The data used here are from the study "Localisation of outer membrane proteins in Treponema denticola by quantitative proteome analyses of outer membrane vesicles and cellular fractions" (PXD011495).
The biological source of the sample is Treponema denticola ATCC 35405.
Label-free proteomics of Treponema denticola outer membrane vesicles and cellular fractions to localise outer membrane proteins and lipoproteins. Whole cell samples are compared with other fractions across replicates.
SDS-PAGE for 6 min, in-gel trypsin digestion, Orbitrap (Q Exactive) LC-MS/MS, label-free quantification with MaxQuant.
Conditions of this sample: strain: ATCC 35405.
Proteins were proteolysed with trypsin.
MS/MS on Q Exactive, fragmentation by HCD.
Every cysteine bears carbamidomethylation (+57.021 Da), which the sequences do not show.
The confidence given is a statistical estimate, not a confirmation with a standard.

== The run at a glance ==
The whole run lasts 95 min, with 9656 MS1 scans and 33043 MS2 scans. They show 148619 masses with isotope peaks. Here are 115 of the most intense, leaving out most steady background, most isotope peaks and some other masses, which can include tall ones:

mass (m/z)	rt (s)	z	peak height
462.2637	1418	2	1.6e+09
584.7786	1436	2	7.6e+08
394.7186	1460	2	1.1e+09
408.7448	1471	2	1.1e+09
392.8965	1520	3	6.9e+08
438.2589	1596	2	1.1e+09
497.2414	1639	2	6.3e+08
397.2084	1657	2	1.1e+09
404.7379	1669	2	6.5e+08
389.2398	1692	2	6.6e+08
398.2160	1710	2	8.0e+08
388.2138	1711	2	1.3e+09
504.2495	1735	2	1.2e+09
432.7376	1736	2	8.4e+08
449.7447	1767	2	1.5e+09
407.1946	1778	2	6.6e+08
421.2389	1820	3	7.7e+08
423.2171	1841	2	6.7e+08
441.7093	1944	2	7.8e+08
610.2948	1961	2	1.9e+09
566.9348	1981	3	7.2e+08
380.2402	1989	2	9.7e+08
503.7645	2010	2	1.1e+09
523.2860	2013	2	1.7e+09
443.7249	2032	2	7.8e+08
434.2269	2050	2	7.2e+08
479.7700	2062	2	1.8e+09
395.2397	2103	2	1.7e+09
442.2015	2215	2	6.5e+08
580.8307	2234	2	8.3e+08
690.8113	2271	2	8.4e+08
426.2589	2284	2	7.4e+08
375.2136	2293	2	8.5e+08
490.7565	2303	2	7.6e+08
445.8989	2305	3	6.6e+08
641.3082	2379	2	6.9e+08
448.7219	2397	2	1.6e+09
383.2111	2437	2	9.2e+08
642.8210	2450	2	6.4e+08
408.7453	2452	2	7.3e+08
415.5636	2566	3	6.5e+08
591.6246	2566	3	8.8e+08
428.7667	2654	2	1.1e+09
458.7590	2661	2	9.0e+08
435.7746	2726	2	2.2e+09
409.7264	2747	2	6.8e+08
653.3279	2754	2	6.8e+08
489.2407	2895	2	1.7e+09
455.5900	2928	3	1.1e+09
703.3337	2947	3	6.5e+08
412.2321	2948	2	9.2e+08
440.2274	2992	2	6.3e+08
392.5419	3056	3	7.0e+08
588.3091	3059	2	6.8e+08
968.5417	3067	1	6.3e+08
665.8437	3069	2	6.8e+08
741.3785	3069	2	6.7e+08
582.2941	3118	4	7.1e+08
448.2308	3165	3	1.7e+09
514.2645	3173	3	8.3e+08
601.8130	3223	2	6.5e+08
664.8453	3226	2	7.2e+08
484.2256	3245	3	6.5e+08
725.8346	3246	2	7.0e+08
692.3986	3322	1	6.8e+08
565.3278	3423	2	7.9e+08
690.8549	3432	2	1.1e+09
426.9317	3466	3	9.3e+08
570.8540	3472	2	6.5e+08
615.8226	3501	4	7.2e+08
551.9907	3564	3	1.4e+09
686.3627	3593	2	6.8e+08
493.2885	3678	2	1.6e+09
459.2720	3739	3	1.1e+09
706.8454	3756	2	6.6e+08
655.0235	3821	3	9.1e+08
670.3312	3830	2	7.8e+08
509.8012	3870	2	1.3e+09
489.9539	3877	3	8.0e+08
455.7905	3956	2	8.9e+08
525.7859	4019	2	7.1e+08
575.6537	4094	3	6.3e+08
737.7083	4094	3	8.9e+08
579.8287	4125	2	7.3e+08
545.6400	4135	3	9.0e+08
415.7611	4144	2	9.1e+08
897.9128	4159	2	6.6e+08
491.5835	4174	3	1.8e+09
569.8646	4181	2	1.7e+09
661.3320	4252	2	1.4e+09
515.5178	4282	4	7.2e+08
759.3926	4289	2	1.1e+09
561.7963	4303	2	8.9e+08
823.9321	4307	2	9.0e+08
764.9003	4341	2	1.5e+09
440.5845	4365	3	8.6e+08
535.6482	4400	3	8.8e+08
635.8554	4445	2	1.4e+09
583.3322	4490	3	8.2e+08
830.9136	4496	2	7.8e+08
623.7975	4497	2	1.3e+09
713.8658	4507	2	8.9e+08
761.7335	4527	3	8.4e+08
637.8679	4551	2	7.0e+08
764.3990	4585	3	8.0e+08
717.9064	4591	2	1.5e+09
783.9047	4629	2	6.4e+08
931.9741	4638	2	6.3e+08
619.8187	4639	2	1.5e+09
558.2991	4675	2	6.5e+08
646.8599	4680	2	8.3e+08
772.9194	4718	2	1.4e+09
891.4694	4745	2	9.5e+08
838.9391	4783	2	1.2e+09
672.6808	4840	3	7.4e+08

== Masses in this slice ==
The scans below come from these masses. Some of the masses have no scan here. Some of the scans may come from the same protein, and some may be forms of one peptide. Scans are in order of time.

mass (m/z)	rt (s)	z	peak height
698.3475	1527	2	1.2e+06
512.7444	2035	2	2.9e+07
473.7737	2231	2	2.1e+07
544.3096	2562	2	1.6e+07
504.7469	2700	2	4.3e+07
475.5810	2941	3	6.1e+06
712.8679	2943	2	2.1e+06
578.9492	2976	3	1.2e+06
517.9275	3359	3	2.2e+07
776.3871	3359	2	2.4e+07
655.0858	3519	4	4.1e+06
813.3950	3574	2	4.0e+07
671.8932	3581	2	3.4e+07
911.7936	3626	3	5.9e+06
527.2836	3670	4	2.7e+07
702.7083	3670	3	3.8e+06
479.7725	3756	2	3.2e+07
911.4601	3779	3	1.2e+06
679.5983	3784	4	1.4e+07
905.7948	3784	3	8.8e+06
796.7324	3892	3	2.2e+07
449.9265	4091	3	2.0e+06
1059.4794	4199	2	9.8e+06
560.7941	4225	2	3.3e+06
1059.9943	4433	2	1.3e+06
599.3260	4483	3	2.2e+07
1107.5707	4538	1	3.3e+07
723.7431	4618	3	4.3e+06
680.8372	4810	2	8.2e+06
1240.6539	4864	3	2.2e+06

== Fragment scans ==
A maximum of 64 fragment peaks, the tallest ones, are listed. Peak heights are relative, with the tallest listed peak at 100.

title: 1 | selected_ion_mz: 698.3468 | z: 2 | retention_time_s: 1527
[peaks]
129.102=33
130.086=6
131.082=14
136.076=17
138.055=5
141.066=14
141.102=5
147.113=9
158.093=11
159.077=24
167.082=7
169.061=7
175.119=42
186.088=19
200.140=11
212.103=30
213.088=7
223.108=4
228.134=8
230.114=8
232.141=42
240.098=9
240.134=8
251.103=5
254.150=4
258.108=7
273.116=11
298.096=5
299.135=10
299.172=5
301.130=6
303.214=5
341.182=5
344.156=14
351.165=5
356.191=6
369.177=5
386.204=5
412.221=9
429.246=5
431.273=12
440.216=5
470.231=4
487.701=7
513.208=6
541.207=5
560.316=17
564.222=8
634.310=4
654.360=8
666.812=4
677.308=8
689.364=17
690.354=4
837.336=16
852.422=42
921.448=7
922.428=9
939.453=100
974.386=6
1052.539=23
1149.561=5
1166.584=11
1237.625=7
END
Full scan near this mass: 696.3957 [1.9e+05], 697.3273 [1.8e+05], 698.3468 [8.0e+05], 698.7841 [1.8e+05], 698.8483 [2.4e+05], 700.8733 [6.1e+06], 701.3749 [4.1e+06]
Assignment: ASANLSYEEQKR 99%
Assignments: 939.45 -> y7; 852.42 -> y6; 175.12 -> y1; 212.10 -> b3-H2O; 159.08 -> b2; 1052.54 -> y8; 186.09 -> AN internal; 560.32 -> y4; 689.36 -> y5; 136.08 -> immonium Y; 344.16 -> b4; 141.07 -> b2-H2O; 131.08 -> a2; 431.27 -> y3; 200.14 -> NL-CO internal; 158.09 -> y1-NH3; 1166.58 -> y9; 240.10 -> EQ-H2O internal; 922.43 -> y7-NH3; 228.13 -> NL internal; 230.11 -> b3; 921.45 -> y7-H2O; 1237.63 -> y10; 258.11 -> EQ internal; 1149.56 -> y9-NH3; 386.20 -> EQK internal; 299.17 -> ANL internal; 303.21 -> y2; 251.10 -> SY internal; 440.22 -> b5-NH3; 470.23 -> y7 2+; 223.11 -> SY-CO internal

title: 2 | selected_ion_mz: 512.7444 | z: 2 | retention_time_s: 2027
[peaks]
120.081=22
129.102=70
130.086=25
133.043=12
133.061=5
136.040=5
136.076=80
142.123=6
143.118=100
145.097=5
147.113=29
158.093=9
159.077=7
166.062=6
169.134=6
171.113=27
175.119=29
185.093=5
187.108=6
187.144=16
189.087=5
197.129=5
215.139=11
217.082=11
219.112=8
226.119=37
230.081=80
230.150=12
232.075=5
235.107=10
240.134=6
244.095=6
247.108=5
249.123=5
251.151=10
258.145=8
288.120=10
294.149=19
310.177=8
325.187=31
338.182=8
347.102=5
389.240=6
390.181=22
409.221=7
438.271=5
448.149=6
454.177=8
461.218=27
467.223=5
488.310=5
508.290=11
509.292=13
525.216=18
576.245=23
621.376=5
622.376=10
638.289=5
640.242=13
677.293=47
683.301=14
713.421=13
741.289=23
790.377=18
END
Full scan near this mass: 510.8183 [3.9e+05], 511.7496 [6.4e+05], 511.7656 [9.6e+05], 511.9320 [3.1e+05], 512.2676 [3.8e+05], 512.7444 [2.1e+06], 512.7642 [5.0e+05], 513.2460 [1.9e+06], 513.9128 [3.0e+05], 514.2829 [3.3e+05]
Assignment: GIITDACM[+15.9949]K 99%
Assignments: 143.12 -> a2; 129.10 -> y1-H2O; 677.29 -> y6-CH4SO; 147.11 -> y1; 461.22 -> y4-CH4SO; 171.11 -> b2; 130.09 -> y1-NH3; 741.29 -> y6; 576.25 -> y5-CH4SO; 390.18 -> y3-CH4SO; 294.15 -> y2; 790.38 -> y7-CH4SO; 525.22 -> y4; 640.24 -> y5; 230.15 -> y2-CH4SO; 133.04 -> immonium C(cam); 288.12 -> TDA internal; 454.18 -> y3; 448.15 -> TDAC internal; 347.10 -> DAC internal

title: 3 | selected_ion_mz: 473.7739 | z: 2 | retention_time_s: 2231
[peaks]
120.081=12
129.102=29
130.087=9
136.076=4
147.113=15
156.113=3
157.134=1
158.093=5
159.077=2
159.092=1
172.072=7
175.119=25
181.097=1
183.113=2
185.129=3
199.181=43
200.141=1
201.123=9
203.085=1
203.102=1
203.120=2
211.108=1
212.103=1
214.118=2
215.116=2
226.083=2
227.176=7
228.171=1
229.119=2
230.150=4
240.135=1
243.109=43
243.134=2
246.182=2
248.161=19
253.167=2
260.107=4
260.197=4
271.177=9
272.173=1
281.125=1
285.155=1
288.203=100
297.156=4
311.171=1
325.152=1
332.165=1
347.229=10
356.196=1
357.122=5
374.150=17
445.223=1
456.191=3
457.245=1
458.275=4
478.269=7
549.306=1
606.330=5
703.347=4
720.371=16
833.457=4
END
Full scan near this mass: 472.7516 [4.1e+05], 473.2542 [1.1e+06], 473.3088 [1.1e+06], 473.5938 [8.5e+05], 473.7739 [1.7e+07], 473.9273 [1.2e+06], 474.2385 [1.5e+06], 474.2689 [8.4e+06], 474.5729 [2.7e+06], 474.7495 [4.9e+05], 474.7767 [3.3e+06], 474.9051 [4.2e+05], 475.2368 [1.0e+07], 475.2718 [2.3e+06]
Assignment: IINGAMVTK 99%
Assignments: 243.11 -> NGA internal; 199.18 -> a2; 129.10 -> y1-H2O; 248.16 -> y2; 374.15 -> NGAM internal; 720.37 -> y7; 147.11 -> y1; 347.23 -> y3; 130.09 -> y1-NH3; 478.27 -> y4; 227.18 -> b2; 606.33 -> y6; 703.35 -> y7-NH3; 260.11 -> GAM internal; 833.46 -> y8; 230.15 -> y2-H2O; 356.20 -> INGA internal; 549.31 -> y5; 332.17 -> MVT internal; 285.16 -> ING internal

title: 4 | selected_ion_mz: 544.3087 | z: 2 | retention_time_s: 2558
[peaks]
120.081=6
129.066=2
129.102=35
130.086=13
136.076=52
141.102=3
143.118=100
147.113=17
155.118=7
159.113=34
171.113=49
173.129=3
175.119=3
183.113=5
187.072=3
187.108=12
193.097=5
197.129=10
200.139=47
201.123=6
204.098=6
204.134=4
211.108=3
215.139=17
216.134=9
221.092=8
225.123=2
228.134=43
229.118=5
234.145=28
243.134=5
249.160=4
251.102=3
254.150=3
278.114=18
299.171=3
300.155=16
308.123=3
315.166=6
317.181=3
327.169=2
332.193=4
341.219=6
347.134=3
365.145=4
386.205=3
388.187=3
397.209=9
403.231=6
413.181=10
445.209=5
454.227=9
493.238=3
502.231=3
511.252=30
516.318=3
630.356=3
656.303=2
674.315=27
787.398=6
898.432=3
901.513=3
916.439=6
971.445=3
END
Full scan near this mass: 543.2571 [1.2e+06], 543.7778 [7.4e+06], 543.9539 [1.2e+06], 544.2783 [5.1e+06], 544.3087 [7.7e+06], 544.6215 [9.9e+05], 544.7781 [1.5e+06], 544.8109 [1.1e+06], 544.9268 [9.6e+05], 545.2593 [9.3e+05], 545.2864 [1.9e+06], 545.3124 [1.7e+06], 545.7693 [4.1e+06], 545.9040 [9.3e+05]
Assignment: SVASINIAQGK 90%
Assignments: 129.10 -> y1-H2O; 159.11 -> a2; 147.11 -> y1; 130.09 -> y1-NH3; 187.11 -> b2; 403.23 -> y4; 315.17 -> y3-NH3; 204.13 -> y2; 332.19 -> y3; 630.36 -> y6; 386.21 -> y4-NH3; 901.51 -> y9; 516.32 -> y5; 327.17 -> b4-H2O
Looks chimeric with: AVEIYGGYSK, 2+, precursor 543.78. Ions: 171.11 -> b2; 234.15 -> y2; 300.16 -> b3; 397.21 -> y3; 454.23 -> y4; 511.25 -> y5; 674.32 -> y6; 787.40 -> y7; 916.44 -> y8

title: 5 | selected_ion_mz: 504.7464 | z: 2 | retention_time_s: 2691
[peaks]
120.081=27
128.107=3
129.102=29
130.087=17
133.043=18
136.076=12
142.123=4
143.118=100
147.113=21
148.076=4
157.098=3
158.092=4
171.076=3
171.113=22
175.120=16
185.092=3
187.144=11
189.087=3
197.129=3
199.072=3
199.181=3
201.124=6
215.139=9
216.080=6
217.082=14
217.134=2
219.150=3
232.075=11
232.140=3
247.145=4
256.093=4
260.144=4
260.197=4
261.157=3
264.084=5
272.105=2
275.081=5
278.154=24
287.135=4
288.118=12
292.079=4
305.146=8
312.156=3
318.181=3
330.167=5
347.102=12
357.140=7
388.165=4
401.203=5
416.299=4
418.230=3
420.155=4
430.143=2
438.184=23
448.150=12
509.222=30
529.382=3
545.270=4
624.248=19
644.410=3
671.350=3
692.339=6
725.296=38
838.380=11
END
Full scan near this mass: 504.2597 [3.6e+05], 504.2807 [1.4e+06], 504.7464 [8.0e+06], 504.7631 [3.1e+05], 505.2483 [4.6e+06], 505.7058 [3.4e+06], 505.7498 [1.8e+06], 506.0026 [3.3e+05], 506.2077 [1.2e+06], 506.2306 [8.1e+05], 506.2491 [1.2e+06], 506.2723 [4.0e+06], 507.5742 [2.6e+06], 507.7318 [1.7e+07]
Against scan 2, this peptide measures about 16.00 Da lighter. Shared peaks include scan 2's b2 and y1. Moved by the same mass: that scan's y2 to 278.15, y3 to 438.18, y4 to 509.22, y5 to 624.25, y6 to 725.30.
Assignment: GIITDACMK 99%
Assignments: 143.12 -> a2; 725.30 -> y6; 509.22 -> y4; 129.10 -> y1-H2O; 278.15 -> y2; 438.18 -> y3; 171.11 -> b2; 147.11 -> y1; 624.25 -> y5; 133.04 -> immonium C(cam); 130.09 -> y1-NH3; 217.08 -> TD internal; 347.10 -> DAC internal; 288.12 -> TDA internal; 448.15 -> TDAC internal; 232.08 -> AC internal; 187.14 -> IT-CO internal; 838.38 -> y7; 215.14 -> IT internal; 264.08 -> CM-CO internal; 401.20 -> ITDA internal; 330.17 -> ITD internal; 292.08 -> CM internal; 260.14 -> y2-H2O; 189.09 -> TD-CO internal; 199.07 -> TD-H2O internal; 312.16 -> ITD-H2O internal; 197.13 -> IT-H2O internal

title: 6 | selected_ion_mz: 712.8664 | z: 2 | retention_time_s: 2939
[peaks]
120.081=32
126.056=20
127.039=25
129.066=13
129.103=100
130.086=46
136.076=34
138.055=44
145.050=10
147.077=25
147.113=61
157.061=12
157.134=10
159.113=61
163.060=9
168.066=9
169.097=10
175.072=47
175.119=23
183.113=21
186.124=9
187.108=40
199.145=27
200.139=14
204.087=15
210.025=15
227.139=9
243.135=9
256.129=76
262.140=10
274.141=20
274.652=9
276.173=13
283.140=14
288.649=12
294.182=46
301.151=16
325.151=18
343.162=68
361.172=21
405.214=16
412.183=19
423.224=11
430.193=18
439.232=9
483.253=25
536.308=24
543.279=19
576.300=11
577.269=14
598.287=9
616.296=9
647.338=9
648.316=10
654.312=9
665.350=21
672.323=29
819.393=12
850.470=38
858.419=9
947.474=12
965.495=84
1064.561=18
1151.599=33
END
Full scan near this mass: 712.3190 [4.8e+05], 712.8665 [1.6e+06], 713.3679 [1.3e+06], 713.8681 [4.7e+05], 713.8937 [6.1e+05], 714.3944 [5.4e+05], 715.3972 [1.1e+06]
Assignment: SSVSVN[+0.9840]GKELEFK 99%
Assignments: 129.10 -> y1-H2O; 965.50 -> y8; 256.13 -> b3-H2O; 343.16 -> b4-H2O; 159.11 -> SV-CO internal; 147.11 -> y1; 175.07 -> b2; 130.09 -> y1-NH3; 294.18 -> y2; 187.11 -> SV internal; 850.47 -> y7; 1151.60 -> y10; 120.08 -> immonium F; 483.25 -> y8 2+; 147.08 -> a2; 536.31 -> y4; 665.35 -> y5; 361.17 -> b4; 274.14 -> b3; 1064.56 -> y9; 430.19 -> N[+0.9840]GKE internal; 405.21 -> y3-H2O; 301.15 -> N[+0.9840]GK internal; 276.17 -> y2-H2O; 157.06 -> b2-H2O; 423.22 -> y3; 576.30 -> y10 2+; 169.10 -> SV-H2O internal; 647.34 -> y5-H2O; 243.14 -> EL internal; 186.12 -> GK internal

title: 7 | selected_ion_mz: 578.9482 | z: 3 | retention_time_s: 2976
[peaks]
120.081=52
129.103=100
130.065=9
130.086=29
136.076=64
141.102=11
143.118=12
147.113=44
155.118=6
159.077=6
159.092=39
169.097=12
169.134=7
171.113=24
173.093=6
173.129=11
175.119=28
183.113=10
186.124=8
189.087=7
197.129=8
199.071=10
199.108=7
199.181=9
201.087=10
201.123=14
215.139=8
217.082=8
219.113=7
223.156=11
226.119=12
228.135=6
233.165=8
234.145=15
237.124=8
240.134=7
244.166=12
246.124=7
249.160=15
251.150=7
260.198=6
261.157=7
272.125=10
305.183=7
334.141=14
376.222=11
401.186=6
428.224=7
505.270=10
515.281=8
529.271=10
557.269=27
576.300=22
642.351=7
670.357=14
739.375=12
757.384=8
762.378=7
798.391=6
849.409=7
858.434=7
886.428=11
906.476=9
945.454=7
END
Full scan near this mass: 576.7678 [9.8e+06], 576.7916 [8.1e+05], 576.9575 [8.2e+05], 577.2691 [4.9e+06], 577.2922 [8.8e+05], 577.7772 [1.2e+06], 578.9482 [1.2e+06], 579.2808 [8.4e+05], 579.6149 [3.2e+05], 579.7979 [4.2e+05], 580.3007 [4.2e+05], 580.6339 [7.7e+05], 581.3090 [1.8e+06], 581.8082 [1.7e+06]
Assignment: ARAEELSESWAEAASK 99%
Assignments: 129.10 -> y1-H2O; 147.11 -> y1; 159.09 -> immonium W; 130.09 -> y1-NH3; 557.27 -> b5; 576.30 -> y6; 234.15 -> y2; 670.36 -> b6; 739.38 -> b7-H2O; 376.22 -> y4; 886.43 -> b8; 272.13 -> AEA internal; 529.27 -> a5; 757.38 -> b7; 305.18 -> y3; 858.43 -> a8; 849.41 -> y8; 428.22 -> b4; 762.38 -> y7

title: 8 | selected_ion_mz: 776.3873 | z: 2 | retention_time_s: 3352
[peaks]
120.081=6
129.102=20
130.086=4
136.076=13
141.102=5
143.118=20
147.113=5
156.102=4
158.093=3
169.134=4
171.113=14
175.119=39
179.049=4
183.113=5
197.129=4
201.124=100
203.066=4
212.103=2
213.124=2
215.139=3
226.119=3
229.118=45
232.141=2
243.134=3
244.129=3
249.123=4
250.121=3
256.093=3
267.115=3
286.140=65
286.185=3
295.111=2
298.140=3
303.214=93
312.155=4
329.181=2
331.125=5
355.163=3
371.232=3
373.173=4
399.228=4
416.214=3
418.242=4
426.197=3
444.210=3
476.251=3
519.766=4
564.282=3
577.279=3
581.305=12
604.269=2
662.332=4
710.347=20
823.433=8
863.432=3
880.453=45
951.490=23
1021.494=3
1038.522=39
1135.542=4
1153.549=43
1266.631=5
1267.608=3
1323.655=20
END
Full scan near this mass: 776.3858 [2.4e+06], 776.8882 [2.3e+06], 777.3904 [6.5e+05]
Assignment: DIGLDSAGIEYDKR 99%
Assignments: 201.12 -> a2; 303.21 -> y2; 286.14 -> b3; 880.45 -> y7; 229.12 -> b2; 1153.55 -> y10; 175.12 -> y1; 1038.52 -> y9; 951.49 -> y8; 143.12 -> IG-CO internal; 1323.66 -> y12; 710.35 -> y5; 171.11 -> IG internal; 136.08 -> immonium Y; 581.31 -> y4; 823.43 -> y6; 1266.63 -> y11; 331.13 -> DSAG internal; 1135.54 -> y10-H2O; 399.23 -> b4; 519.77 -> y9 2+; 418.24 -> y3; 203.07 -> DS internal; 662.33 -> y12 2+; 373.17 -> GLDS internal; 286.19 -> y2-NH3; 158.09 -> y1-NH3; 371.23 -> a4; 215.14 -> IE-CO internal; 863.43 -> y7-NH3; 243.13 -> IE internal; 244.13 -> DK internal; 564.28 -> y4-NH3; 1021.49 -> y9-NH3; 476.25 -> y8 2+; 577.28 -> y10 2+; 329.18 -> SAGI internal

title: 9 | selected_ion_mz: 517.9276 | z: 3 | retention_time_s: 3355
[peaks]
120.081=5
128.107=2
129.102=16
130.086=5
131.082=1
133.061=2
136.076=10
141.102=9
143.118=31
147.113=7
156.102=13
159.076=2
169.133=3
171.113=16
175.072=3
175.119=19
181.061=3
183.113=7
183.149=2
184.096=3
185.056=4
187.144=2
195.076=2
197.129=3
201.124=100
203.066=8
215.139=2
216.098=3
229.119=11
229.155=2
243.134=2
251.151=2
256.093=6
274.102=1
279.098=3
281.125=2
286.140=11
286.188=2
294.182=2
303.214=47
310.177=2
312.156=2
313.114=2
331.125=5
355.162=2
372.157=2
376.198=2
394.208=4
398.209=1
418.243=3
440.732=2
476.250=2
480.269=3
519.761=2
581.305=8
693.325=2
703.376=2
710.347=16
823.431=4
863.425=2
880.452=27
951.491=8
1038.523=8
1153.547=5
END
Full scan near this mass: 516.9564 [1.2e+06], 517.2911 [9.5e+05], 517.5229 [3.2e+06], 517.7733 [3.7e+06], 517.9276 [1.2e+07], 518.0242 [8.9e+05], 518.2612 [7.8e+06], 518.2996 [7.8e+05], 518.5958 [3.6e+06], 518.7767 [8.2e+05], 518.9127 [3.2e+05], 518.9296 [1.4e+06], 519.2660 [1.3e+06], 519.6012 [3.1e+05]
Same neutral mass as scan 8, at another charge and at about the same time. The peaks in common include scan 8's y5, y6, y7, y8, y8 2+, y9, y9 2+ and y10.
Assignment: DIGLDSAGIEYDKR 99%
Assignments: 201.12 -> a2; 303.21 -> y2; 143.12 -> IG-CO internal; 880.45 -> y7; 175.12 -> y1; 710.35 -> y5; 171.11 -> IG internal; 286.14 -> b3; 229.12 -> b2; 136.08 -> immonium Y; 1038.52 -> y9; 581.31 -> y4; 951.49 -> y8; 203.07 -> DS internal; 256.09 -> DSA-H2O internal; 331.13 -> DSAG internal; 1153.55 -> y10; 823.43 -> y6; 185.06 -> DS-H2O internal; 279.10 -> YD internal; 418.24 -> y3; 175.07 -> DS-CO internal; 216.10 -> SAG internal; 215.14 -> IE-CO internal; 243.13 -> IE internal; 286.19 -> y2-NH3; 476.25 -> y8 2+; 440.73 -> y7 2+; 693.33 -> y5-NH3; 159.08 -> SA internal; 863.43 -> y7-NH3; 519.76 -> y9 2+; 131.08 -> SA-CO internal; 274.10 -> DSA internal

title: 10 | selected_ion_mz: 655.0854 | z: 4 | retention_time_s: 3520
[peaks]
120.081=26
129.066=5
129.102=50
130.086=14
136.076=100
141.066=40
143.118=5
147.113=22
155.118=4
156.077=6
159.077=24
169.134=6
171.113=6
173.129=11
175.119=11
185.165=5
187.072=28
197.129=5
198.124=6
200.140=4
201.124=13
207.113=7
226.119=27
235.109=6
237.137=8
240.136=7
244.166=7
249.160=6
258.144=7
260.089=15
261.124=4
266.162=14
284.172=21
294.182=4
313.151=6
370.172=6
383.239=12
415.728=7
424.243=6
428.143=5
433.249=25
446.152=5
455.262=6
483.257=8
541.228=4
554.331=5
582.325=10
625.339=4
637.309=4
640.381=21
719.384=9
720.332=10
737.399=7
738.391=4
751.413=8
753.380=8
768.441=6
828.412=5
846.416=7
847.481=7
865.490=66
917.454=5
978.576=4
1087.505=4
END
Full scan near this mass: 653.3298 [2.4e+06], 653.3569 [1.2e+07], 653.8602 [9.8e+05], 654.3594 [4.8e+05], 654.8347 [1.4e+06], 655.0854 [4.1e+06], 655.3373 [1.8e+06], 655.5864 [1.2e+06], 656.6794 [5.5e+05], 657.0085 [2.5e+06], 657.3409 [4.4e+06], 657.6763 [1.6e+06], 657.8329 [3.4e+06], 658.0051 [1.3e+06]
Assignment: ADSGDIATEKDTSIAYLPQSGIVHK as its M+1 isotope 90%
Assignments: 136.08 -> immonium Y; 865.49 -> y8; 129.10 -> y1-H2O; 187.07 -> b2; 226.12 -> PQ internal; 433.25 -> y8 2+; 159.08 -> a2; 147.11 -> y1; 640.38 -> y6; 284.17 -> y2; 260.09 -> DSG internal; 130.09 -> y1-NH3; 266.16 -> y2-H2O; 201.12 -> SI internal; 383.24 -> y3; 173.13 -> SI-CO internal; 582.33 -> PQSGIV internal; 483.26 -> PQSGI internal; 751.41 -> y7-NH3; 237.14 -> VH internal; 207.11 -> AY-CO internal; 258.14 -> EK internal; 240.14 -> EK-H2O internal; 847.48 -> y8-H2O; 370.17 -> PQSG internal; 768.44 -> y7; 424.24 -> y8-H2O 2+; 313.15 -> PQS internal; 171.11 -> GI internal; 235.11 -> AY internal; 198.12 -> PQ-CO internal; 428.14 -> b5-H2O; 446.15 -> b5; 143.12 -> GI-CO internal; 541.23 -> b6-H2O; 978.58 -> y9

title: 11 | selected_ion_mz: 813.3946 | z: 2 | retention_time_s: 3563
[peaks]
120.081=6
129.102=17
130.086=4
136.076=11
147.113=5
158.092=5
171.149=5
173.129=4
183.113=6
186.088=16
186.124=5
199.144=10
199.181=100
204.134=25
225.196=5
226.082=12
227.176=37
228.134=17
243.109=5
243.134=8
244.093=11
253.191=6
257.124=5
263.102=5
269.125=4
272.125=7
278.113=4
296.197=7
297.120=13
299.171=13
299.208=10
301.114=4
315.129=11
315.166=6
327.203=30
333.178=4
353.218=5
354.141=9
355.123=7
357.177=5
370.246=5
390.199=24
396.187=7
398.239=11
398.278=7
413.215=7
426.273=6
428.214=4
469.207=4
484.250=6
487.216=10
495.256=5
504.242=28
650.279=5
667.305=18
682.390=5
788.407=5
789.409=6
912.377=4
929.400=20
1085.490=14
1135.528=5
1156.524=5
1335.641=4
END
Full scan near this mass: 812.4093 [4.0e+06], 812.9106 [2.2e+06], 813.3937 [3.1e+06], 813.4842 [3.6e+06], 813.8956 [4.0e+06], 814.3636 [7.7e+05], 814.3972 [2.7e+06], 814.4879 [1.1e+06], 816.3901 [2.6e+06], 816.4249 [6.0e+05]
Assignment: LIENAGVDFYNGEGK 99%
Assignments: 199.18 -> a2; 227.18 -> b2; 504.24 -> y5; 204.13 -> y2; 390.20 -> y4; 929.40 -> y8; 667.31 -> y6; 228.13 -> AGV internal; 129.10 -> y1-H2O; 186.09 -> NA internal; 1085.49 -> y10; 297.12 -> ENA-H2O internal; 226.08 -> EN-H2O internal; 244.09 -> EN internal; 136.08 -> immonium Y; 315.13 -> ENA internal; 487.22 -> y5-NH3; 243.13 -> IE internal; 272.13 -> GVD internal; 120.08 -> immonium F; 315.17 -> y3-H2O; 650.28 -> y6-NH3; 1156.52 -> y11; 243.11 -> NAG internal; 158.09 -> NA-CO internal; 263.10 -> DF internal; 186.12 -> y2-H2O; 147.11 -> y1; 357.18 -> IEN internal; 333.18 -> y3; 428.21 -> IENA internal; 301.11 -> NGE internal; 912.38 -> y8-NH3; 278.11 -> YN internal; 130.09 -> y1-NH3

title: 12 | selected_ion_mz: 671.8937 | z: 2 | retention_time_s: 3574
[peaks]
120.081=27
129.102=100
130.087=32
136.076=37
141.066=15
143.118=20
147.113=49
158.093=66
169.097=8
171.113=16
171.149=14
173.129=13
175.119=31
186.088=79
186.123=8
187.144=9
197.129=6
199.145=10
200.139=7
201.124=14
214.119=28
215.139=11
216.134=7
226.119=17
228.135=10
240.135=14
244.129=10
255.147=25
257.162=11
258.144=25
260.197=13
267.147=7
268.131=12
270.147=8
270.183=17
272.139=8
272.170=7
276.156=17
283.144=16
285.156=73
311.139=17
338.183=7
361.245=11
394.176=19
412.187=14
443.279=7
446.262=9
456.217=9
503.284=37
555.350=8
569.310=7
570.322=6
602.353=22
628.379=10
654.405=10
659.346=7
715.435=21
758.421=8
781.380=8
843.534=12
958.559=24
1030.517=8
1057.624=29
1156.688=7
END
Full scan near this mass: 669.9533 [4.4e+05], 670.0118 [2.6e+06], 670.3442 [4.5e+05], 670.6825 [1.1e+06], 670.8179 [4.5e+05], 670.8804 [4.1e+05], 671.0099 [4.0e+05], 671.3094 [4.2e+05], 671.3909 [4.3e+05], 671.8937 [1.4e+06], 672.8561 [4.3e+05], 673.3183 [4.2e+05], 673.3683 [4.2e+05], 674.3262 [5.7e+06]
Assignment: NAVVDKLVGGIEK as its M+1 isotope 99%
Assignments: 129.10 -> y1-H2O; 186.09 -> b2; 285.16 -> b3; 158.09 -> a2; 147.11 -> y1; 503.28 -> y5; 130.09 -> y1-NH3; 1057.62 -> y10; 214.12 -> VGG internal; 258.14 -> y2-H2O; 958.56 -> y9; 602.35 -> y6; 715.44 -> y7; 143.12 -> AV-CO internal; 276.16 -> y2; 270.18 -> AVV internal; 171.11 -> AV internal; 171.15 -> VV-CO internal; 268.13 -> b3-NH3; 843.53 -> y8; 257.16 -> a3; 244.13 -> DK internal; 228.14 -> GGI internal; 199.15 -> VV internal; 446.26 -> y4; 1156.69 -> y11; 216.13 -> DK-CO internal; 267.15 -> b3-H2O

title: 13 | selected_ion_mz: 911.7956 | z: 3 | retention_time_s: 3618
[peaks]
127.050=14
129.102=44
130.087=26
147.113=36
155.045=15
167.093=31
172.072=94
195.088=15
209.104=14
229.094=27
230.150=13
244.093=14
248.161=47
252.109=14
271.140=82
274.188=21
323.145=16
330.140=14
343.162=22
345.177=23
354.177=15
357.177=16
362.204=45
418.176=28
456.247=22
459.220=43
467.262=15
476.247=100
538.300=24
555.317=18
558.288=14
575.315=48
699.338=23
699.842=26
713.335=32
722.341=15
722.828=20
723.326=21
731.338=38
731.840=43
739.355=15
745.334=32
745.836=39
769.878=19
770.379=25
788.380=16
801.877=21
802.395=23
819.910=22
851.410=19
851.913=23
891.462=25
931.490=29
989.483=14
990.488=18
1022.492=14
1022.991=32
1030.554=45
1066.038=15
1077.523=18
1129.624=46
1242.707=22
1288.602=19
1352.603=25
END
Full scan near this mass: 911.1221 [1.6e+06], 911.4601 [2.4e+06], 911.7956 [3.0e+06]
Assignment: GNVM[+15.9949]LAHNAENQGHLVVENIVNNTK as its M+2 isotope 99%
Assignments: 476.25 -> y4; 172.07 -> b2; 271.14 -> b3; 575.32 -> y5; 248.16 -> y2; 1129.62 -> y10; 362.20 -> y3; 1030.55 -> y9; 129.10 -> y1-H2O; 459.22 -> y4-NH3; 745.84 -> b14 2+ 13C; 147.11 -> y1; 1022.99 -> b19 2+ 13C; 745.33 -> b14 2+; 167.09 -> GH-CO internal; 931.49 -> y8; 418.18 -> b4; 229.09 -> NN internal; 130.09 -> y1-NH3; 1352.60 -> b13; 538.30 -> b6-CH4SO; 851.91 -> b16 2+ 13C; 345.18 -> y3-NH3; 343.16 -> VEN internal; 456.25 -> VENI internal; 1242.71 -> y11; 801.88 -> b15 2+; 851.41 -> b16 2+; 1288.60 -> b13-CH4SO; 990.49 -> b10-CH4SO 13C; 323.15 -> AHN internal; 357.18 -> ENI internal; 195.09 -> GH internal; 467.26 -> b5-CH4SO; 155.05 -> b2-NH3; 739.36 -> b7; 354.18 -> b4-CH4SO; 252.11 -> HN internal; 989.48 -> b10-CH4SO; 209.10 -> AH internal; 558.29 -> y5-NH3; 1022.49 -> b19 2+; 330.14 -> NNT internal; 244.09 -> EN internal; 230.15 -> y2-H2O

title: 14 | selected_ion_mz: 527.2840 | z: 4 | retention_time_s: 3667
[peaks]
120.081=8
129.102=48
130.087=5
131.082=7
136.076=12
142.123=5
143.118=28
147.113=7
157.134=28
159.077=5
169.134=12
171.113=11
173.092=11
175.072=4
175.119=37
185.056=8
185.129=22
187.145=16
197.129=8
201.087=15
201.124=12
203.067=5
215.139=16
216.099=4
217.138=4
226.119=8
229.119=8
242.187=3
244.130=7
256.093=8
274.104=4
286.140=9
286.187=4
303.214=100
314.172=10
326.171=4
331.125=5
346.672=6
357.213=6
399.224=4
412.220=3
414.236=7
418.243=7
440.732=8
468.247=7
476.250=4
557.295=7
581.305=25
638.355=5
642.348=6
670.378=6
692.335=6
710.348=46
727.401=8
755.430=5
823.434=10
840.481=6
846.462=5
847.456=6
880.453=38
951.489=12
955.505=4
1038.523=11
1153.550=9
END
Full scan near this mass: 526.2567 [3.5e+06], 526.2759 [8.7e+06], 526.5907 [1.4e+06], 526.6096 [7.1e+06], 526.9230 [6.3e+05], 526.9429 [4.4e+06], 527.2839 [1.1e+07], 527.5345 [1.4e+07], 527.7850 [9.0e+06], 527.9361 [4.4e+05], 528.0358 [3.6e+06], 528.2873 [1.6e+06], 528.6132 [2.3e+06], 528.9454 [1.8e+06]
Relative to scan 9, the neutral mass is about 554.35 Da heavier. The peaks in common include that scan's y5, y6, y7, y7 2+, y8, y8 2+, y9 and y10. Shifted by that mass: that scan's b3 to 840.48 (b8 here).
Assignment: IAEIKDIGLDSAGIEYDKR 99%
Assignments: 303.21 -> y2; 710.35 -> y5; 880.45 -> y7; 175.12 -> y1; 157.13 -> a2; 143.12 -> IG-CO internal; 581.31 -> y4; 185.13 -> b2; 201.09 -> AE internal; 136.08 -> immonium Y; 951.49 -> y8; 201.12 -> DI-CO internal; 171.11 -> IG internal; 173.09 -> AE-CO internal; 1038.52 -> y9; 823.43 -> y6; 314.17 -> b3; 286.14 -> DIG internal; 1153.55 -> y10; 256.09 -> DSA-H2O internal; 229.12 -> DI internal; 185.06 -> DS-H2O internal; 440.73 -> y7 2+; 418.24 -> y3; 414.24 -> KDIG internal; 244.13 -> KD internal; 131.08 -> SA-CO internal; 692.34 -> y5-H2O; 346.67 -> y5-H2O 2+; 357.21 -> IKD internal; 670.38 -> b6; 840.48 -> b8; 642.35 -> b13 2+; 203.07 -> DS internal; 331.13 -> DSAG internal; 159.08 -> SA internal; 175.07 -> DS-CO internal; 476.25 -> y8 2+; 274.10 -> DSA internal; 286.19 -> y2-NH3; 216.10 -> SAG internal; 399.22 -> DIGL internal; 242.19 -> IK internal; 412.22 -> y6 2+

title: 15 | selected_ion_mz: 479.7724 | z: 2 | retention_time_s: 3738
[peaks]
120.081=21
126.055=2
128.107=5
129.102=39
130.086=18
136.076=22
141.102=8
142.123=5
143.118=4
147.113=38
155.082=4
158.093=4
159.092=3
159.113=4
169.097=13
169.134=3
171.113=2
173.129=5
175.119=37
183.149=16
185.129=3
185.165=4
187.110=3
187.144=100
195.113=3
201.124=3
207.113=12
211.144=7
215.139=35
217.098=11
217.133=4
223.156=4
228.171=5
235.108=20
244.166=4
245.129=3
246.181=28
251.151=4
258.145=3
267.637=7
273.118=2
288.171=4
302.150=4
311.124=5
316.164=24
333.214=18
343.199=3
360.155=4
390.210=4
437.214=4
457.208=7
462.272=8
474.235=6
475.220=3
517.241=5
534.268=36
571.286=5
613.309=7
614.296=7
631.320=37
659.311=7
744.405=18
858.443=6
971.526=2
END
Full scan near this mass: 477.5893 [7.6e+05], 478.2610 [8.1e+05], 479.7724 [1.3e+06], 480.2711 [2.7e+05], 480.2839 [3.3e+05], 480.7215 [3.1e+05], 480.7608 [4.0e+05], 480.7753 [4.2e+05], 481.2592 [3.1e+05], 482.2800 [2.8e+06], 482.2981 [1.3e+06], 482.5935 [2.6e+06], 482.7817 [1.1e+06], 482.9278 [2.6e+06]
Assignment: TILPPFDR 98%
Assignments: 187.14 -> a2; 631.32 -> y5; 175.12 -> y1; 534.27 -> y4; 215.14 -> b2; 316.16 -> y5 2+; 120.08 -> immonium F; 744.41 -> y6; 183.15 -> LP-CO internal; 267.64 -> y4 2+; 211.14 -> LP internal; 614.30 -> y5-NH3; 457.21 -> PPFD internal; 613.31 -> y5-H2O; 517.24 -> y4-NH3; 217.13 -> PF-CO internal; 158.09 -> y1-NH3; 437.21 -> y3; 360.16 -> PFD internal; 245.13 -> PF internal; 195.11 -> PP internal; 273.12 -> y2-NH3

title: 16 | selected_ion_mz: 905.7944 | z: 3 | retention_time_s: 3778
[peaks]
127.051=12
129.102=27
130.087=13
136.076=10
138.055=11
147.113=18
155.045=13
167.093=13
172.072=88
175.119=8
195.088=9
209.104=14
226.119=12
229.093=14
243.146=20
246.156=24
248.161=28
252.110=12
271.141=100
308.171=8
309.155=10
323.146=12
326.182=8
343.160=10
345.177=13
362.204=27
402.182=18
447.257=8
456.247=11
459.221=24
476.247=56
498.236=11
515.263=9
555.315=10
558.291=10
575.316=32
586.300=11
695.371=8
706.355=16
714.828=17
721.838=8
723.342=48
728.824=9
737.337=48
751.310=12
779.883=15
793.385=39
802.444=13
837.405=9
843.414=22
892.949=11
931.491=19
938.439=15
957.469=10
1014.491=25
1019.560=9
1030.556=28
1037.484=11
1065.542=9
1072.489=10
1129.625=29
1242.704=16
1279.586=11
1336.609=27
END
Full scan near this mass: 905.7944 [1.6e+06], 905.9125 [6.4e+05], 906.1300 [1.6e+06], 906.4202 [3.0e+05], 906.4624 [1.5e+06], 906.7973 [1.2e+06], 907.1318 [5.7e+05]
Assignment: GNVMLAHNAENQGHLVVENIVNNTK 99%
Assignments: 271.14 -> b3; 172.07 -> b2; 476.25 -> y4; 737.34 -> b14 2+; 575.32 -> y5; 1129.63 -> y10; 1030.56 -> y9; 248.16 -> y2; 1336.61 -> b13; 362.20 -> y3; 129.10 -> y1-H2O; 1014.49 -> b19 2+; 459.22 -> y4-NH3; 843.41 -> b16 2+; 243.15 -> a3; 931.49 -> y8; 402.18 -> b4; 147.11 -> y1; 1242.70 -> y11; 229.09 -> NN internal; 209.10 -> AH internal; 130.09 -> y1-NH3; 155.05 -> b2-NH3; 802.44 -> y7; 167.09 -> GH-CO internal; 345.18 -> y3-NH3; 252.11 -> HN internal; 323.15 -> AHN internal; 892.95 -> b17 2+; 456.25 -> VENI internal; 498.24 -> b5-NH3; 586.30 -> b6; 1279.59 -> b12; 1037.48 -> b10; 957.47 -> b18 2+; 558.29 -> y5-NH3; 343.16 -> VEN internal; 837.41 -> b8; 1065.54 -> y19 2+; 195.09 -> GH internal; 728.82 -> b14-NH3 2+; 515.26 -> b5; 308.17 -> GHL internal

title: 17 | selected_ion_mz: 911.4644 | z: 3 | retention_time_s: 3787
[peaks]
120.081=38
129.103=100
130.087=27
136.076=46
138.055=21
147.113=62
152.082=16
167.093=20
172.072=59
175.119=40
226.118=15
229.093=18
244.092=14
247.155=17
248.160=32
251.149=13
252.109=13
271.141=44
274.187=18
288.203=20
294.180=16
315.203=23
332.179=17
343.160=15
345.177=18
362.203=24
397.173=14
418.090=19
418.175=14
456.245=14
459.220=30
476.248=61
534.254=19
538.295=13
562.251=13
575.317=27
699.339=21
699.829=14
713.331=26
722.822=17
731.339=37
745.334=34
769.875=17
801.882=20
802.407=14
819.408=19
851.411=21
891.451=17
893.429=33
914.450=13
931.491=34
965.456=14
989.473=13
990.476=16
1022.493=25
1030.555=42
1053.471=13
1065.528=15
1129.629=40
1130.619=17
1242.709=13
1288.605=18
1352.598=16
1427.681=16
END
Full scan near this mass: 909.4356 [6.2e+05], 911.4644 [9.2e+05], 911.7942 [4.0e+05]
Assignment: GNVM[+15.9949]LAHNAENQGHLVVENIVNNTK as its M+1 isotope 99%
Assignments: 129.10 -> y1-H2O; 147.11 -> y1; 476.25 -> y4; 172.07 -> b2; 271.14 -> b3; 1030.56 -> y9; 1129.63 -> y10; 745.33 -> b14 2+; 931.49 -> y8; 248.16 -> y2; 459.22 -> y4-NH3; 575.32 -> y5; 130.09 -> y1-NH3; 1022.49 -> b19 2+; 362.20 -> y3; 851.41 -> b16 2+; 801.88 -> b15 2+; 229.09 -> NN internal; 345.18 -> y3-NH3; 1288.61 -> b13-CH4SO; 1352.60 -> b13; 1065.53 -> y19 2+; 343.16 -> VEN internal; 244.09 -> EN internal; 418.18 -> b4; 456.25 -> VENI internal; 965.46 -> b18 2+; 251.15 -> HL internal; 914.45 -> y8-NH3; 1242.71 -> y11; 1053.47 -> b10; 252.11 -> HN internal

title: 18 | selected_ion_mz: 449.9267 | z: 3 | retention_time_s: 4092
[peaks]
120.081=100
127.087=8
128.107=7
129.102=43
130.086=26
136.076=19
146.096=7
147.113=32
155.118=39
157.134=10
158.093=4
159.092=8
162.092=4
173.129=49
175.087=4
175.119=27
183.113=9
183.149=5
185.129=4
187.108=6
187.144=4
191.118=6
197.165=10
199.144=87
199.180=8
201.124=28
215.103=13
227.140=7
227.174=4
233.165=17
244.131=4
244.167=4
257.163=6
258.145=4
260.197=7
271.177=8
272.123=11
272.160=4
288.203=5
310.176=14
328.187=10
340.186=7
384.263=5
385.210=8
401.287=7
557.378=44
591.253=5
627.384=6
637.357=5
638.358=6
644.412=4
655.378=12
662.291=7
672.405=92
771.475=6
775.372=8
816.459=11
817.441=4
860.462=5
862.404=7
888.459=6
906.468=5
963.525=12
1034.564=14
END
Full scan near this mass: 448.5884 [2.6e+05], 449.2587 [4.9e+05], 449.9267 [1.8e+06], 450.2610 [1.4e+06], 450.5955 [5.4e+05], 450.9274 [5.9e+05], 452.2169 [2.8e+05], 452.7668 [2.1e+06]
Assignment: ISLAFGDRDILK 99%
Assignments: 120.08 -> immonium F; 173.13 -> a2; 129.10 -> y1-H2O; 147.11 -> y1; 201.12 -> b2; 130.09 -> y1-NH3; 1034.56 -> y9; 963.53 -> y8; 816.46 -> y7; 183.11 -> b2-H2O; 260.20 -> y2; 627.38 -> y5-NH3; 860.46 -> b8; 187.14 -> y3 2+; 272.16 -> SLA internal; 644.41 -> y5

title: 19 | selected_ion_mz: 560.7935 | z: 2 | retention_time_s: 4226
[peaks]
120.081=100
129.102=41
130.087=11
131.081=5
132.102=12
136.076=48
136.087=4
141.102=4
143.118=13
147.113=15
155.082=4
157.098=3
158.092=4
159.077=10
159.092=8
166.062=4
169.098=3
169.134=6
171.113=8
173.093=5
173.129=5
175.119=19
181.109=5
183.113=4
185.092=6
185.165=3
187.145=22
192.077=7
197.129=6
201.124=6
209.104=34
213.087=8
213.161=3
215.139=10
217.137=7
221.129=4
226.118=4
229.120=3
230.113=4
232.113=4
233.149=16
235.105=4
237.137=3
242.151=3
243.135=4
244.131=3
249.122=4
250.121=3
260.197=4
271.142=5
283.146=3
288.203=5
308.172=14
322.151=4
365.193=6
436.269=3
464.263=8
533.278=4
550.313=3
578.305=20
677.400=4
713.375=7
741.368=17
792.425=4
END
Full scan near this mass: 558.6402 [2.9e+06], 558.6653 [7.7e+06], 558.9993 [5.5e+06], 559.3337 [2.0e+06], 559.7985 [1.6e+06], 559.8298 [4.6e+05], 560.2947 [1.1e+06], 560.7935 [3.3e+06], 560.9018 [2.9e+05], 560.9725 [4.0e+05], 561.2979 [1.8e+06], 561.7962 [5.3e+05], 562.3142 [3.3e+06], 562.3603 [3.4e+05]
Assignment: AHVGVNYFTI 99%
Assignments: 120.08 -> immonium F; 136.08 -> immonium Y; 129.10 -> VG-CO internal; 209.10 -> b2; 578.31 -> b6; 741.37 -> b7; 233.15 -> y2; 308.17 -> b3; 132.10 -> y1; 215.14 -> y2-H2O; 464.26 -> b5; 713.38 -> a7; 365.19 -> b4; 181.11 -> a2; 271.14 -> GVN internal; 221.13 -> FT-CO internal; 249.12 -> FT internal; 436.27 -> a5; 550.31 -> a6; 157.10 -> VG internal

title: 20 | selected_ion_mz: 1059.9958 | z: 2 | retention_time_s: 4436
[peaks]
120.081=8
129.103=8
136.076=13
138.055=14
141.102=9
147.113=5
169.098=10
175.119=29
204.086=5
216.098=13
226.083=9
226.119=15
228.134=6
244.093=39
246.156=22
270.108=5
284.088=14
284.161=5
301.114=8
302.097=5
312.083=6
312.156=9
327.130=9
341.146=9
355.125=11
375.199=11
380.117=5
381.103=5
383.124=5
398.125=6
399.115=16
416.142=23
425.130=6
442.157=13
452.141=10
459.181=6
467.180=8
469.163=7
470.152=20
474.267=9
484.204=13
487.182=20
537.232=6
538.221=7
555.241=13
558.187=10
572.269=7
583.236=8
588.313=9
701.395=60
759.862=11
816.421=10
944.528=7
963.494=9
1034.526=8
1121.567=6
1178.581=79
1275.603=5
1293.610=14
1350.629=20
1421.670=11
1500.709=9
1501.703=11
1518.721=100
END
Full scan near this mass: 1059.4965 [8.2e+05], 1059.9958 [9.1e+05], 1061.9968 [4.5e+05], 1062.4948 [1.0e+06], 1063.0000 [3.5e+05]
Assignment: NEGDALPAGN[+0.9840]GSAFDLNVAER as its M+1 isotope 90%
Assignments: 1518.72 -> y15; 1178.58 -> y11; 701.40 -> y6; 244.09 -> b2; 175.12 -> y1; 416.14 -> b4; 1350.63 -> y13; 470.15 -> b5-NH3; 487.18 -> b5; 399.12 -> b4-NH3; 226.12 -> PAG internal; 1293.61 -> y12; 284.09 -> b3-NH3; 216.10 -> a2; 759.86 -> y15 2+; 1421.67 -> y14; 375.20 -> y3; 1501.70 -> y15-NH3; 816.42 -> y7; 169.10 -> PA internal; 474.27 -> y4; 588.31 -> y5; 226.08 -> b2-H2O; 341.15 -> PAGN[+0.9840] internal; 1500.71 -> y15-H2O; 141.10 -> PA-CO internal; 963.49 -> y8; 301.11 -> b3; 1034.53 -> y9; 120.08 -> immonium F; 583.24 -> b6-NH3; 459.18 -> a5; 228.13 -> LN internal; 1121.57 -> y10; 302.10 -> EGD internal; 1275.60 -> y12-H2O

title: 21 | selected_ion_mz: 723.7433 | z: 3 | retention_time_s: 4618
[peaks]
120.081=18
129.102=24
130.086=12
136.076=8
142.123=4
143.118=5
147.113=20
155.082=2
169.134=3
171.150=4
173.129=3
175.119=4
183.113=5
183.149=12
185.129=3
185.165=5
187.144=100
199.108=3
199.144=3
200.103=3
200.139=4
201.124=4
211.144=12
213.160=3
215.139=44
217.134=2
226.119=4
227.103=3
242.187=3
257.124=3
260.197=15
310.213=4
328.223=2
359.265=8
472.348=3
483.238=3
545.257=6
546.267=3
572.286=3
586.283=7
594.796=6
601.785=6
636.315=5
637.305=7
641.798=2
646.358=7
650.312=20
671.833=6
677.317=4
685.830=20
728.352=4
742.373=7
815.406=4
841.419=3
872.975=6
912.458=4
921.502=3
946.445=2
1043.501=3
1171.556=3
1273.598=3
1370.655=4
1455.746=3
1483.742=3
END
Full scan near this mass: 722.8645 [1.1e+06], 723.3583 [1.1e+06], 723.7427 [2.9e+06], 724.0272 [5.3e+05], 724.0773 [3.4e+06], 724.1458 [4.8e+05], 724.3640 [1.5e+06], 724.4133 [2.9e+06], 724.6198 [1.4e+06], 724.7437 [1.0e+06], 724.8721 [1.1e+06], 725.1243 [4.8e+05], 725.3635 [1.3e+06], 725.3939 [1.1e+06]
Compared with scan 15, this peptide measures about 1210.68 Da heavier. The peaks in common include scan 15's b2. Shifted by that mass, divided by the ion's charge: that scan's y4 2+ to 872.98 (y15 2+ here), y5 2+ to 921.50 (y16 2+ here).
Assignment: TILPPFDRDIAMQQAIVLK 90%
Assignments: 187.14 -> a2; 215.14 -> b2; 129.10 -> y1-H2O; 147.11 -> y1; 120.08 -> immonium F; 260.20 -> y2; 130.09 -> y1-NH3; 183.15 -> LP-CO internal; 211.14 -> LP internal; 359.27 -> y3; 872.98 -> y15 2+; 185.17 -> IV-CO internal; 310.21 -> b3-H2O; 921.50 -> y16 2+; 242.19 -> y2-H2O; 213.16 -> IV internal; 185.13 -> IA internal; 257.12 -> QQ internal; 200.10 -> QA internal; 472.35 -> y4; 328.22 -> b3

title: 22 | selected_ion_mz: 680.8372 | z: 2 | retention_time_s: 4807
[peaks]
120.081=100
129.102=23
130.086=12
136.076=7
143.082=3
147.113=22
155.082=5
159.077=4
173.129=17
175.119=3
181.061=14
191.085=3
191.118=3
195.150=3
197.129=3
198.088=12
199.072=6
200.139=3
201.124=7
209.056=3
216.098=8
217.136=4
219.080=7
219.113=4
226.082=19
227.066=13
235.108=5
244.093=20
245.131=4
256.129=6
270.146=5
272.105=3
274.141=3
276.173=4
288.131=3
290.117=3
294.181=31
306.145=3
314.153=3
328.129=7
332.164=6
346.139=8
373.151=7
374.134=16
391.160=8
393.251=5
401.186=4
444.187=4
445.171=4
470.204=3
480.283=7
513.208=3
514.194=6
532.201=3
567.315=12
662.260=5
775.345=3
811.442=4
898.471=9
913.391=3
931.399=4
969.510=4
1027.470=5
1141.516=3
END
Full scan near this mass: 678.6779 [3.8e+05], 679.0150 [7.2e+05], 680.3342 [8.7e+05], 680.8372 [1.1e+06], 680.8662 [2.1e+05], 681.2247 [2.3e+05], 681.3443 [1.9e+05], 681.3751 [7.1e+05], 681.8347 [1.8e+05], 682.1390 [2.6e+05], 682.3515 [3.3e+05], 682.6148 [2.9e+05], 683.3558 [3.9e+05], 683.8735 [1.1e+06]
Assignment: QDFASMLSSVFK as its M+1 isotope 99%
Assignments: 120.08 -> immonium F; 294.18 -> y2; 129.10 -> y1-H2O; 147.11 -> y1; 244.09 -> b2; 226.08 -> b2-H2O; 173.13 -> LS-CO internal; 374.13 -> b3-NH3; 227.07 -> b2-NH3; 130.09 -> y1-NH3; 567.32 -> y5; 898.47 -> y8; 216.10 -> a2; 391.16 -> b3; 201.12 -> LS internal; 480.28 -> y4; 373.15 -> b3-H2O; 219.08 -> SM internal; 256.13 -> SSV-H2O internal; 332.16 -> SML internal; 393.25 -> y3; 662.26 -> b6-H2O; 276.17 -> y2-H2O; 217.14 -> ML-CO internal; 245.13 -> ML internal; 811.44 -> y7; 969.51 -> y9; 219.11 -> FA internal; 444.19 -> b4-H2O; 159.08 -> AS internal; 445.17 -> b4-NH3; 306.15 -> FAS internal; 532.20 -> b5-NH3; 274.14 -> SSV internal; 272.11 -> ASM-H2O internal; 191.09 -> SM-CO internal; 191.12 -> FA-CO internal; 775.35 -> b7-H2O; 314.15 -> SML-H2O internal; 290.12 -> ASM internal

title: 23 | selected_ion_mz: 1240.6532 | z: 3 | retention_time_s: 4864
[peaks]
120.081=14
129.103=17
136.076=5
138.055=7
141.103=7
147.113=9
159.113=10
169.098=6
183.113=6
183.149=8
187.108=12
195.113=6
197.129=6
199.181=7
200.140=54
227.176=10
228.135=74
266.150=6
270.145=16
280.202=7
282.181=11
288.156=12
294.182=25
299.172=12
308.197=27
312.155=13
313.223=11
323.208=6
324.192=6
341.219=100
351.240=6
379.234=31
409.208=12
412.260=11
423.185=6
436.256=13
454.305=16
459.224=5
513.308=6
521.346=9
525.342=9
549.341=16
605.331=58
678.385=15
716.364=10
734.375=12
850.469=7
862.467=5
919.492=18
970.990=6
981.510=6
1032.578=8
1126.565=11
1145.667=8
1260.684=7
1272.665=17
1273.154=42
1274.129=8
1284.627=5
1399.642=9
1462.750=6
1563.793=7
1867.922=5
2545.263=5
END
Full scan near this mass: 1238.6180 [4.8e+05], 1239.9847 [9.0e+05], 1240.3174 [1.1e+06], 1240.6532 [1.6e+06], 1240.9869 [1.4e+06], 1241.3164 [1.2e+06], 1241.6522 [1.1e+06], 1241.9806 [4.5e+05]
Assignment: NLIIATGSSVFAPPIAGIETAMTSDDILGKEPVDFK as its M+2 isotope 90%
Assignments: 341.22 -> b3; 228.14 -> b2; 605.33 -> y5; 200.14 -> a2; 379.23 -> APPI internal; 308.20 -> PPI internal; 294.18 -> y2; 919.49 -> y8; 1272.67 -> y24 2+; 129.10 -> y1-H2O; 454.31 -> b4; 549.34 -> PPIAGI internal; 120.08 -> immonium F; 436.26 -> PPIAG internal; 312.16 -> PVD internal; 409.21 -> y3; 734.38 -> y6; 187.11 -> SV internal; 313.22 -> a3; 282.18 -> PIA internal; 716.36 -> y6-H2O; 227.18 -> LI internal; 159.11 -> SV-CO internal; 525.34 -> b5; 147.11 -> y1; 1032.58 -> y9; 1145.67 -> y10; 1563.79 -> y14; 199.18 -> LI-CO internal; 141.10 -> AP-CO internal; 1260.68 -> y11; 1462.75 -> y13; 169.10 -> AP internal; 266.15 -> APP internal; 324.19 -> b3-NH3; 195.11 -> PP internal; 323.21 -> b3-H2O; 197.13 -> PV internal; 459.22 -> PVDF internal; 862.47 -> y7

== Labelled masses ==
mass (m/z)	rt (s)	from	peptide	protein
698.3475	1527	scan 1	ASANLSYEEQKR	ABC transporter, ATP-binding protein (Q73MV4)
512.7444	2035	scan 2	GIITDACM[+15.9949]K	lpdA
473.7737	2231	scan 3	IINGAMVTK	lpdA
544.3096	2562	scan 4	SVASINIAQGK	Flagellar protein (F7IU54)
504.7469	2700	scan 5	GIITDACMK	lpdA
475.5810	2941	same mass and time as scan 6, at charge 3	SSVSVN[+0.9840]GKELEFK	lpdA
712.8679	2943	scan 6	SSVSVN[+0.9840]GKELEFK	lpdA
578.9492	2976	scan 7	ARAEELSESWAEAASK	ABC transporter, ATP-binding protein (Q73MV4)
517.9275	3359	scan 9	DIGLDSAGIEYDKR	lpdA
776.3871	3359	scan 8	DIGLDSAGIEYDKR	lpdA
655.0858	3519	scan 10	ADSGDIATEKDTSIAYLPQSGIVHK as its M+1 isotope	ABC transporter, ATP-binding protein (Q73MV4)
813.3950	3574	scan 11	LIENAGVDFYNGEGK	lpdA
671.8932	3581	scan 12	NAVVDKLVGGIEK as its M+1 isotope	lpdA
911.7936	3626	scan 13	GNVM[+15.9949]LAHNAENQGHLVVENIVNNTK as its M+2 isotope	lpdA
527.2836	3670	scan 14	IAEIKDIGLDSAGIEYDKR	lpdA
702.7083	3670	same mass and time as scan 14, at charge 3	IAEIKDIGLDSAGIEYDKR	lpdA
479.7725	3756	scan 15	TILPPFDR	lpdA
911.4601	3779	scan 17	GNVM[+15.9949]LAHNAENQGHLVVENIVNNTK as its M+1 isotope	lpdA
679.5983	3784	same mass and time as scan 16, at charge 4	GNVMLAHNAENQGHLVVENIVNNTK	lpdA
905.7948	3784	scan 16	GNVMLAHNAENQGHLVVENIVNNTK	lpdA
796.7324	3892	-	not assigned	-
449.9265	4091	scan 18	ISLAFGDRDILK	ABC transporter, ATP-binding protein (Q73MV4)
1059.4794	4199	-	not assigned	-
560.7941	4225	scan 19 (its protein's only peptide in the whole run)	AHVGVNYFTI	Uncharacterized protein (Q73RJ3) (rests on one peptide)
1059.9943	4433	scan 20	NEGDALPAGN[+0.9840]GSAFDLNVAER as its M+1 isotope	Flagellar protein (F7IU54)
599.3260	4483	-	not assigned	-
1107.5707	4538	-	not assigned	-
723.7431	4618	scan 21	TILPPFDRDIAMQQAIVLK	lpdA
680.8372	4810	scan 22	QDFASMLSSVFK as its M+1 isotope	Flagellar protein (F7IU54)
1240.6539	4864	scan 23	NLIIATGSSVFAPPIAGIETAMTSDDILGKEPVDFK as its M+2 isotope	lpdA

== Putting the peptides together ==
- Scans 1, 7, 10 and 18: 4 peptides of ABC transporter, ATP-binding protein (TDE_1403, Q73MV4). These scans cover residues 9-20, 55-79, 579-590 and 647-662 of its 667 residues.
- Scans 2, 3, 5, 6, 8, 9, 11, 12, 13, 14, 15, 16, 17, 21 and 23: 11 peptides of Dihydrolipoyl dehydrogenase (lpdA, Q73M80). These scans cover residues 84-111, 116-164, 197-215, 221-229, 258-285 and 300-324 of its 453 residues.
- Scans 4, 20 and 22: 3 peptides of Flagellar protein (TDE_2761, F7IU54). These scans cover residues 52-72, 117-127 and 176-187 of its 219 residues.